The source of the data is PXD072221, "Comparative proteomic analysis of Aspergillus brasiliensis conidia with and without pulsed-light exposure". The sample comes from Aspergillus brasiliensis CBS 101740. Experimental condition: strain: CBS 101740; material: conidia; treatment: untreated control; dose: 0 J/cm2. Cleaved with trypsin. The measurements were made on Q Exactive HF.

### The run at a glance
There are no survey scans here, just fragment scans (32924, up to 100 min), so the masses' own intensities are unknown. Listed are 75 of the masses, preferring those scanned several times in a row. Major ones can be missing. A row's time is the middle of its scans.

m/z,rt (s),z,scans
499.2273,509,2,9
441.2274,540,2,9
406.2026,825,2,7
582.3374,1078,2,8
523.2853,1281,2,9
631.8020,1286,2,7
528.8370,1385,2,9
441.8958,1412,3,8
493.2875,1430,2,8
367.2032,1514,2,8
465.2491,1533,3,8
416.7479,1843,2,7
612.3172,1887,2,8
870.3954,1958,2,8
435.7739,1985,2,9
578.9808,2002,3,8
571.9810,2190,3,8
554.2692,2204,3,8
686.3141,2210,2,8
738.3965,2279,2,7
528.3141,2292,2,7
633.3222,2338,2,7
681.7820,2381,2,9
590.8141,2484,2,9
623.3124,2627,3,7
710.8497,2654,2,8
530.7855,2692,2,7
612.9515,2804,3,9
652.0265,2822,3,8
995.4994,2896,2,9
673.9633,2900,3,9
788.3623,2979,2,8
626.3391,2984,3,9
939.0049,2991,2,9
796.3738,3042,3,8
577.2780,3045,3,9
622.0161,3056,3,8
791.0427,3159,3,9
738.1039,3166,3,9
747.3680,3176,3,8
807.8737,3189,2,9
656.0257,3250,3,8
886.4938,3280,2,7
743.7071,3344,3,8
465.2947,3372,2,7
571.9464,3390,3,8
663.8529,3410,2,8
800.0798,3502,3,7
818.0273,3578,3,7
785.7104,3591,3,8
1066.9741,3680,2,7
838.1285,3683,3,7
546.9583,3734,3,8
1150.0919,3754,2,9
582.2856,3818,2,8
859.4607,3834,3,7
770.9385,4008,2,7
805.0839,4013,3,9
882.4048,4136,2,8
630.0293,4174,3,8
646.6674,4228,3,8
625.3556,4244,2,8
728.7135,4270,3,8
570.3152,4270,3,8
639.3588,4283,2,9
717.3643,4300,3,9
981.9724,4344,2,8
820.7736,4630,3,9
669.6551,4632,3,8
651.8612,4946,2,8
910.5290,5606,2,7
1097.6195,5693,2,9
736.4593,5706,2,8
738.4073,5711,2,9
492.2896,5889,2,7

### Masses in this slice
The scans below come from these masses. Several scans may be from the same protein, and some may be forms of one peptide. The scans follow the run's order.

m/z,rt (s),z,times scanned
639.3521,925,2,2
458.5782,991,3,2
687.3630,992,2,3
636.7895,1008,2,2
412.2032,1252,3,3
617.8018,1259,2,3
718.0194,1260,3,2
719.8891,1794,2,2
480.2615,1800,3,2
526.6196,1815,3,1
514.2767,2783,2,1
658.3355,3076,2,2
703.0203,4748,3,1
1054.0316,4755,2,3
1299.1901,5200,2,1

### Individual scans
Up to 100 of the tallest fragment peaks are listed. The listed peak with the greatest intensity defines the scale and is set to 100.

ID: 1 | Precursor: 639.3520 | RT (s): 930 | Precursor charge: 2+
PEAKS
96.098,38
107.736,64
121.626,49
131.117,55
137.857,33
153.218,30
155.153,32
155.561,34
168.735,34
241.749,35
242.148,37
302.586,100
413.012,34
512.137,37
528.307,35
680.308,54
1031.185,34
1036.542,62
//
ID: LQGTGGVHGNPLK
Reliability: 60%
From: Transketolase (ASPBRDRAFT_194499, A0A1L9UPI5), if the peptide is right
Peaks accounted for: 1036.54 (y11) | 242.15 (b2) | 528.31 (y5)

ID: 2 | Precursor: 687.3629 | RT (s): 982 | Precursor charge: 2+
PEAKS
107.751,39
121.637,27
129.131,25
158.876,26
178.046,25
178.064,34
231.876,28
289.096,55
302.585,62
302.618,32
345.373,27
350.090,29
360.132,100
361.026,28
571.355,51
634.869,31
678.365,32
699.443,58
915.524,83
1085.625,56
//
ID: C[+57.0215]QAVTDKPSVIR
Reliability: 90%
From: Transketolase (ASPBRDRAFT_194499, A0A1L9UPI5)
Peaks accounted for: 360.13 (b3) | 915.52 (y8) | 699.44 (y6) | 1085.63 (y10) | 289.10 (b2) | 571.36 (y5) | 678.37 (precursor-H2O²⁺)

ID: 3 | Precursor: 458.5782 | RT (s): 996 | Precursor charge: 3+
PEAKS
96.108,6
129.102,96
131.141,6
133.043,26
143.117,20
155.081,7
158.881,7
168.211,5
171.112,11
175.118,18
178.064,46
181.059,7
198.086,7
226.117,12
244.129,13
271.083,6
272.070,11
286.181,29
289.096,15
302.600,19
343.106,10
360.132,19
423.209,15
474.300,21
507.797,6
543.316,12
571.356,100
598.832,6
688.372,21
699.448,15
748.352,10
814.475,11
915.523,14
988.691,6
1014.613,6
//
The same neutral mass as scan 2, at another charge and at about the same time. Recurring here: that scan's b2, b3, y5, y6 and y8.
ID: C[+57.0215]QAVTDKPSVIR
Reliability: 99%
From: Transketolase (ASPBRDRAFT_194499, A0A1L9UPI5)
Peaks accounted for: 571.36 (y5) | 286.18 (y5²⁺) | 133.04 (a1) | 474.30 (y4) | 143.12 (internal AV-CO) | 360.13 (b3) | 175.12 (y1) | 289.10 (b2) | 699.45 (y6) | 915.52 (y8) | 244.13 (internal DK) | 543.32 (y10²⁺) | 171.11 (internal AV) | 272.07 (b2-NH3) | 814.48 (y7) | 343.11 (b3-NH3) | 507.80 (y9²⁺) | 598.83 (y11-NH3²⁺) | 271.08 (b2-H2O)

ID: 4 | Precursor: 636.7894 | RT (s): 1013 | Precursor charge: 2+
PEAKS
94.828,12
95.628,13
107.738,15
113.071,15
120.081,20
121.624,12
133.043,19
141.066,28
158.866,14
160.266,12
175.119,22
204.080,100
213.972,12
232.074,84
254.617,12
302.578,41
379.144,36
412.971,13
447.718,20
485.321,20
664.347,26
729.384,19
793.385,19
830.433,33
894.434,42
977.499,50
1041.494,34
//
ID: C[+57.0215]AFTEDVM[+15.9949]KR
Reliability: 99%
From: Transketolase (ASPBRDRAFT_194499, A0A1L9UPI5)
Peaks accounted for: 204.08 (a2) | 232.07 (b2) | 977.50 (y8-CH4SO) | 894.43 (y7) | 379.14 (b3) | 1041.49 (y8) | 830.43 (y7-CH4SO) | 664.35 (y5) | 175.12 (y1) | 485.32 (y4-CH4SO) | 447.72 (y7²⁺) | 120.08 (immonium F) | 793.39 (y6) | 729.38 (y6-CH4SO) | 133.04 (a1)

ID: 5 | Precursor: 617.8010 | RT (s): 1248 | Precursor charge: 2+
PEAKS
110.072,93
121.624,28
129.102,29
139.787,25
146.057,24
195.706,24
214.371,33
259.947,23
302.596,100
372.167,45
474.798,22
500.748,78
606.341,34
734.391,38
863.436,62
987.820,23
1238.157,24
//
ID: YAHEQFGLNR
Reliability: 90%
From: Transketolase (ASPBRDRAFT_194499, A0A1L9UPI5)
Peaks accounted for: 110.07 (immonium H) | 500.75 (y8²⁺) | 863.44 (y7) | 372.17 (b3) | 734.39 (y6) | 606.34 (y5)

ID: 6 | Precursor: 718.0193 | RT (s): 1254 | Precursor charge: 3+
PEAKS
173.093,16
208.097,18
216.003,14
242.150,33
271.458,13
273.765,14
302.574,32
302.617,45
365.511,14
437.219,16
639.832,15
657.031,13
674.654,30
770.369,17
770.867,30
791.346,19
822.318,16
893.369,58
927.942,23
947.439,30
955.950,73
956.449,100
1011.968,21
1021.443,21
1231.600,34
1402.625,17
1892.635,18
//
ID: LQGTGGVHGNPLKADDC[+57.0215]EGVK
Reliability: 90%
From: Transketolase (ASPBRDRAFT_194499, A0A1L9UPI5)
Peaks accounted for: 956.45 (y19²⁺ M+1) | 955.95 (y19²⁺) | 893.37 (y8) | 1231.60 (y11) | 242.15 (b2) | 770.87 (y14²⁺ M+1) | 947.44 (y19-NH3²⁺) | 1021.44 (y9) | 770.37 (y14²⁺) | 822.32 (y7)

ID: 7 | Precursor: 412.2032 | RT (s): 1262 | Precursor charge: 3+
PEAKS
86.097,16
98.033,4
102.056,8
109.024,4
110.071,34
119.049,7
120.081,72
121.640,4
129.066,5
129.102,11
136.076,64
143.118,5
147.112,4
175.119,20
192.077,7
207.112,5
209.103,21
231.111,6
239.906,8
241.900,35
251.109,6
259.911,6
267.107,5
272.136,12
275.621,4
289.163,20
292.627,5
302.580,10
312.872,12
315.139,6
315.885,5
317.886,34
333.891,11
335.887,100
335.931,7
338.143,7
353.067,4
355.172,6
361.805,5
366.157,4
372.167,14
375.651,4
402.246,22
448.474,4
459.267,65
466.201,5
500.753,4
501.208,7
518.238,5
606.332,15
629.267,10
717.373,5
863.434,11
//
Same neutral mass as scan 5, at another charge and at about the same time. Recurring here: scan 5's b3, y5, y7 and y8²⁺.
ID: YAHEQFGLNR
Reliability: 99%
From: Transketolase (ASPBRDRAFT_194499, A0A1L9UPI5)
Peaks accounted for: 120.08 (immonium F) | 459.27 (y4) | 136.08 (immonium Y) | 110.07 (immonium H) | 402.25 (y3) | 209.10 (internal AH) | 175.12 (y1) | 289.16 (y2) | 86.10 (immonium L/I) | 606.33 (y5) | 372.17 (b3) | 272.14 (y2-NH3) | 863.43 (y7) | 629.27 (b5) | 102.06 (immonium E) | 501.21 (b4) | 338.14 (internal AHE) | 315.14 (b5²⁺) | 251.11 (b4²⁺) | 466.20 (internal AHEQ) | 207.11 (a2) | 717.37 (y6-NH3) | 267.11 (internal HE) | 500.75 (y8²⁺)

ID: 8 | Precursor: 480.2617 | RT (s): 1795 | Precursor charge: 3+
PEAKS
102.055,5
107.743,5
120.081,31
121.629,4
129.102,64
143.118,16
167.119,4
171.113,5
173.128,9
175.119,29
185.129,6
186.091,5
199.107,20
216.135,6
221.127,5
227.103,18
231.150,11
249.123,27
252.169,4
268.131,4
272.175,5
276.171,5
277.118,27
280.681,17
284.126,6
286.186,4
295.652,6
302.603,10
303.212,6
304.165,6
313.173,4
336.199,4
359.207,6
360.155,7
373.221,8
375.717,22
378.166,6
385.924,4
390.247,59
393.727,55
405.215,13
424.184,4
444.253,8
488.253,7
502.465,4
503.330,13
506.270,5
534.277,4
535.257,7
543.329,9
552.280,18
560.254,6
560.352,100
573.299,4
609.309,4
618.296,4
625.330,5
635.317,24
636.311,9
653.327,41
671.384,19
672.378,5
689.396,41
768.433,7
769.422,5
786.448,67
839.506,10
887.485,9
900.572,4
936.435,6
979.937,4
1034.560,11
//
ID: KFEFTPEGISKR
Reliability: 99%
From: Transketolase (ASPBRDRAFT_194499, A0A1L9UPI5)
Peaks accounted for: 560.35 (y5) | 786.45 (y7) | 390.25 (y3) | 393.73 (y7²⁺) | 689.40 (y6) | 653.33 (b5) | 120.08 (immonium F) | 175.12 (y1) | 277.12 (internal FE) | 249.12 (internal FT) | 635.32 (b5-H2O) | 199.11 (internal TP) | 671.38 (y6-H2O) | 552.28 (b4) | 227.10 (internal PE) | 280.68 (y5²⁺) | 143.12 (internal GI-CO) | 503.33 (y4) | 405.22 (b3) | 1034.56 (y9) | 887.49 (y8) | 636.31 (b5-NH3) | 543.33 (y5-NH3) | 373.22 (y3-NH3) | 444.25 (y8²⁺) | 360.16 (internal EFT-H2O) | 768.43 (y7-H2O) | 535.26 (b4-NH3) | 936.44 (b8) | 303.21 (y2) | 378.17 (internal EFT) | 284.13 (internal PEG) | 216.14 (internal SK) | 276.17 (b2) | 625.33 (a5) | 769.42 (y7-NH3) | 672.38 (y6-NH3) | 221.13 (internal FT-CO) | 171.11 (internal GI) | 102.06 (immonium E) | 286.19 (y2-NH3) | 252.17 (y4²⁺) | 336.20 (y6-H2O²⁺) | 573.30 (y10-H2O²⁺) | 534.28 (b4-H2O) | 424.18 (internal FEF) | 268.13 (b4-NH3²⁺)

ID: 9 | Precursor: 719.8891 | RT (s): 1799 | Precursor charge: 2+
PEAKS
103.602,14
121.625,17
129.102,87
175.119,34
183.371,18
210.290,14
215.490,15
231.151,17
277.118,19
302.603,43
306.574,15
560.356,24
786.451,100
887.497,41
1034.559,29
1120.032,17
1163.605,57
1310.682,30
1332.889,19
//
The same neutral mass as scan 8, in a different charge state and at about the same time. Shared peaks include that scan's y1, y5, y7, y8 and y9.
ID: KFEFTPEGISKR
Reliability: 99%
From: Transketolase (ASPBRDRAFT_194499, A0A1L9UPI5)
Peaks accounted for: 786.45 (y7) | 1163.61 (y10) | 887.50 (y8) | 175.12 (y1) | 1310.68 (y11) | 1034.56 (y9) | 560.36 (y5) | 277.12 (internal FE)

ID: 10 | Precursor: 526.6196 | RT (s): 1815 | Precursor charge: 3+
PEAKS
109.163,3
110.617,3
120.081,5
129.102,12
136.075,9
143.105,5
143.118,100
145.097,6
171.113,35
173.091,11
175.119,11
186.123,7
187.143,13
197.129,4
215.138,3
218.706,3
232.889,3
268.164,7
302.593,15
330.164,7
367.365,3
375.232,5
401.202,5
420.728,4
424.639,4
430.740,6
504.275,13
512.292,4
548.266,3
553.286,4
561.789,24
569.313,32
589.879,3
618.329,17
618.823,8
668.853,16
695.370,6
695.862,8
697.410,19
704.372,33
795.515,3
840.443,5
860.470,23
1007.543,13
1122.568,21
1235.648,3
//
ID: AVATIDFYKGHTVR
Reliability: 99%
From: Transketolase (ASPBRDRAFT_194499, A0A1L9UPI5)
Peaks accounted for: 143.12 (a2) | 171.11 (b2) | 704.37 (y12²⁺) | 569.31 (y5) | 561.79 (y9²⁺) | 860.47 (y7) | 1122.57 (y9) | 697.41 (y6) | 618.33 (y10²⁺) | 668.85 (y11²⁺) | 187.14 (internal TI-CO) | 1007.54 (y8) | 504.28 (y8²⁺) | 175.12 (y1) | 173.09 (internal AT) | 136.08 (immonium Y) | 695.86 (y12-NH3²⁺) | 330.16 (internal TID) | 186.12 (internal KG) | 430.74 (y7²⁺) | 145.10 (internal AT-CO) | 695.37 (y12-H2O²⁺) | 401.20 (internal ATID) | 375.23 (y3) | 120.08 (immonium F) | 512.29 (y4) | 197.13 (internal TI-H2O) | 215.14 (internal TI) | 1235.65 (y10)

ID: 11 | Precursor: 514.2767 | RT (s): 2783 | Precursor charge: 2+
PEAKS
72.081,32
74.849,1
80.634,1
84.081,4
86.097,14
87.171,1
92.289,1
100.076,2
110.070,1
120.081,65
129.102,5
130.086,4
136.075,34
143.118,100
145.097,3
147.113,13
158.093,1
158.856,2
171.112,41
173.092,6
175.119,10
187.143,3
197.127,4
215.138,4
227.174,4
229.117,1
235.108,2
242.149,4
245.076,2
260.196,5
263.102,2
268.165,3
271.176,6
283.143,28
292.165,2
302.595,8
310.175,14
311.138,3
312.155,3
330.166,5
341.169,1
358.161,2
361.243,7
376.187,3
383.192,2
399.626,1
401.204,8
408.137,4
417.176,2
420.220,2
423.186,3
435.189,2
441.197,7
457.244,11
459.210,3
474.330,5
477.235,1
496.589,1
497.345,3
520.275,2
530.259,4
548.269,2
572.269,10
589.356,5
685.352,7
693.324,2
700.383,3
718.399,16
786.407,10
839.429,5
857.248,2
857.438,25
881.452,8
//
Relative to scan 10, this peptide measures about 550.30 Da lighter. Shared peaks include that scan's b2. Shifted by that mass: that scan's y6 to 147.11 (y1 here), y7 to 310.18 (y2 here), y8 to 457.24 (y3 here), y9 to 572.27 (y4 here), y10 to 685.35 (y5 here).
ID: AVATIDFYK
Reliability: 99%
From: Transketolase (ASPBRDRAFT_194499, A0A1L9UPI5)
Peaks accounted for: 143.12 (a2) | 120.08 (immonium F) | 171.11 (b2) | 136.08 (immonium Y) | 72.08 (immonium V) | 857.44 (y7) | 310.18 (y2) | 86.10 (immonium L/I) | 147.11 (y1) | 457.24 (y3) | 572.27 (y4) | 786.41 (y6) | 401.20 (internal ATID) | 685.35 (y5) | 173.09 (internal AT) | 129.10 (y1-H2O) | 839.43 (y7-H2O) | 330.17 (internal TID) | 130.09 (y1-NH3) | 84.08 (immonium K-NH3) | 197.13 (internal TI-H2O) | 242.15 (b3) | 215.14 (internal TI) | 145.10 (internal AT-CO) | 312.16 (internal TID-H2O) | 376.19 (internal IDF) | 187.14 (internal TI-CO) | 235.11 (internal DF-CO) | 420.22 (y7-H2O²⁺) | 263.10 (internal DF) | 292.17 (y2-H2O) | 229.12 (internal ID) | 477.24 (internal TIDF)
Probably mixed in: FYEDITIK (2+, m/z 514.77): 260.20 (y2) | 311.14 (b2) | 361.24 (y3) | 474.33 (y4) | 589.36 (y5) | 718.40 (y6)

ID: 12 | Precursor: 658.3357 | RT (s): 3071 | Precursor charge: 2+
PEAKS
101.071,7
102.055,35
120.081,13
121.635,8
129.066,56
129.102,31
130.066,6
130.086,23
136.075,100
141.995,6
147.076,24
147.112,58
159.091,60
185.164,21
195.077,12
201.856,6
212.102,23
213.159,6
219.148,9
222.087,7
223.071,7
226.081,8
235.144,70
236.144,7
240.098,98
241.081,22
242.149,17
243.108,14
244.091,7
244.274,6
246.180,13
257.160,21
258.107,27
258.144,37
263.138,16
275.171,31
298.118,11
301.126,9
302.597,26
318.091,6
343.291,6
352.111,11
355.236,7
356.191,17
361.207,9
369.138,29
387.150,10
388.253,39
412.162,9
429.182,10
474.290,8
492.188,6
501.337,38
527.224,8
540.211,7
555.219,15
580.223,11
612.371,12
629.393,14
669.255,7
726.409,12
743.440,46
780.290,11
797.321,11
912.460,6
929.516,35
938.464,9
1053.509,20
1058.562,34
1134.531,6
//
ID: EQEWNQLLQK
Reliability: 99%
From: Transketolase (ASPBRDRAFT_194499, A0A1L9UPI5)
Peaks accounted for: 240.10 (b2-H2O) | 159.09 (immonium W) | 147.11 (y1) | 743.44 (y6) | 388.25 (y3) | 501.34 (y4) | 258.14 (y2-NH3) | 929.52 (y7) | 102.06 (a1) | 1058.56 (y8) | 275.17 (y2) | 129.10 (y1-H2O) | 369.14 (b3-H2O) | 258.11 (b2) | 130.09 (y1-NH3) | 241.08 (b2-NH3) | 257.16 (y2-H2O) | 356.19 (internal NQL) | 242.15 (internal QL) | 555.22 (b4-H2O) | 243.11 (internal NQ) | 629.39 (y5) | 726.41 (y6-NH3) | 612.37 (y5-NH3) | 797.32 (b6-H2O) | 387.15 (b3) | 301.13 (internal WN) | 101.07 (immonium Q) | 669.26 (b5-H2O)

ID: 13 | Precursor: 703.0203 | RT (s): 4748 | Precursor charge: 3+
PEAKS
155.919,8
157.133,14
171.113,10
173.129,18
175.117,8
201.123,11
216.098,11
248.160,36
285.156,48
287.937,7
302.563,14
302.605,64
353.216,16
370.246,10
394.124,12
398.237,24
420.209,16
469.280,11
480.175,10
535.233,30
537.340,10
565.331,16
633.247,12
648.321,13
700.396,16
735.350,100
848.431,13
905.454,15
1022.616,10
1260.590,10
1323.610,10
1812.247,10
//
ID: LGNLIAIYDDNGISIDGDTK
Reliability: 99%
From: Transketolase (ASPBRDRAFT_194499, A0A1L9UPI5)
Peaks accounted for: 735.35 (y7) | 285.16 (b3) | 248.16 (y2) | 535.23 (y5) | 398.24 (b4) | 173.13 (internal IS-CO) | 565.33 (b6-NH3) | 420.21 (y4) | 905.45 (y9) | 648.32 (y6) | 848.43 (y8) | 394.12 (internal YDD) | 201.12 (internal IS) | 370.25 (a4) | 171.11 (b2)

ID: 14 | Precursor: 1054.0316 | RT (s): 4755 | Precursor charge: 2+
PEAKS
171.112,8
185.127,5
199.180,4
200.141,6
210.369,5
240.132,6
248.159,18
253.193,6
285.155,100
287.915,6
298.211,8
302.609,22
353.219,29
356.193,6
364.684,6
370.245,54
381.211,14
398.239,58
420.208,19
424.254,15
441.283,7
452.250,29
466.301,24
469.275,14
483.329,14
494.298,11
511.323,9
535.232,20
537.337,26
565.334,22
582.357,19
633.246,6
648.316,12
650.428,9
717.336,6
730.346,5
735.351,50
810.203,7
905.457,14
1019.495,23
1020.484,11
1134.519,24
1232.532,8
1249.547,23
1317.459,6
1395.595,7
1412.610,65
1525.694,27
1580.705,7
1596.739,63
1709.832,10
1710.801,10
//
Same neutral mass as scan 13, at another charge and at about the same time. Recurring here: scan 13's b3, b4, y2, y4, y5, y6, y7 and y9.
ID: LGNLIAIYDDNGISIDGDTK
Reliability: 99%
From: Transketolase (ASPBRDRAFT_194499, A0A1L9UPI5)
Peaks accounted for: 285.16 (b3) | 1412.61 (y13) | 1596.74 (y15) | 398.24 (b4) | 370.25 (a4) | 735.35 (y7) | 1525.69 (y14) | 1134.52 (y11) | 1019.50 (y10) | 1249.55 (y12) | 565.33 (b6-NH3) | 535.23 (y5) | 420.21 (y4) | 582.36 (b6) | 248.16 (y2) | 483.33 (a5) | 905.46 (y9) | 381.21 (b4-NH3) | 648.32 (y6) | 494.30 (b5-NH3) | 1709.83 (y16) | 511.32 (b5) | 1232.53 (y12-NH3) | 298.21 (internal LIA) | 171.11 (b2) | 1395.60 (y13-NH3) | 717.34 (y7-H2O) | 185.13 (internal IA)

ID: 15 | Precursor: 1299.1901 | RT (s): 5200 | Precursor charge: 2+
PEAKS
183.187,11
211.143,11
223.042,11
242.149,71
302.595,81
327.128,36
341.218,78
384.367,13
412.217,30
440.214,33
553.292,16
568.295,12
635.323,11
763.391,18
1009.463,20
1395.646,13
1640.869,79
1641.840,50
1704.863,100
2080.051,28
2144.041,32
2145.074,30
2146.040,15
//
ID: LQVLPDNIPVLSVEALTTM[+15.9949]GWER
Reliability: 90%
From: Transketolase (ASPBRDRAFT_194499, A0A1L9UPI5)
Peaks accounted for: 1704.86 (y15) | 341.22 (b3) | 242.15 (b2) | 327.13 (internal PDN) | 440.21 (internal LPDN) | 2144.04 (y19) | 2080.05 (y19-CH4SO) | 1009.46 (y8) | 763.39 (b7-NH3) | 1395.65 (y12) | 211.14 (internal LP)

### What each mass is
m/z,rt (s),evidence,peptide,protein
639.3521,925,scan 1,LQGTGGVHGNPLK (uncertain),"Transketolase (A0A1L9UPI5), if the peptide is right"
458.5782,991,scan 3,C[+57.0215]QAVTDKPSVIR,Transketolase (A0A1L9UPI5)
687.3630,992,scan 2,C[+57.0215]QAVTDKPSVIR,Transketolase (A0A1L9UPI5)
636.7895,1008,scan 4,C[+57.0215]AFTEDVM[+15.9949]KR,Transketolase (A0A1L9UPI5)
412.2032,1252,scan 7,YAHEQFGLNR,Transketolase (A0A1L9UPI5)
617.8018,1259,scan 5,YAHEQFGLNR,Transketolase (A0A1L9UPI5)
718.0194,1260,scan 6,LQGTGGVHGNPLKADDC[+57.0215]EGVK,Transketolase (A0A1L9UPI5)
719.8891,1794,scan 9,KFEFTPEGISKR,Transketolase (A0A1L9UPI5)
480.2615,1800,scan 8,KFEFTPEGISKR,Transketolase (A0A1L9UPI5)
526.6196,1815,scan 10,AVATIDFYKGHTVR,Transketolase (A0A1L9UPI5)
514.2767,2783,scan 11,AVATIDFYK,Transketolase (A0A1L9UPI5)
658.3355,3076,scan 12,EQEWNQLLQK,Transketolase (A0A1L9UPI5)
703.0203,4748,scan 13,LGNLIAIYDDNGISIDGDTK,Transketolase (A0A1L9UPI5)
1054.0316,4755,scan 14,LGNLIAIYDDNGISIDGDTK,Transketolase (A0A1L9UPI5)
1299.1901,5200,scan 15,LQVLPDNIPVLSVEALTTM[+15.9949]GWER,Transketolase (A0A1L9UPI5)

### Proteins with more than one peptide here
- Scans 2, 3, 4, 5, 6, 7, 8, 9, 10, 11, 12, 13, 14 and 15: 10 peptides of Transketolase (ASPBRDRAFT_194499, A0A1L9UPI5). These scans cover residues 178-207, 235-246, 257-277, 309-318, 603-635 and 648-673 of its 684 residues. Scan 1 may belong here too.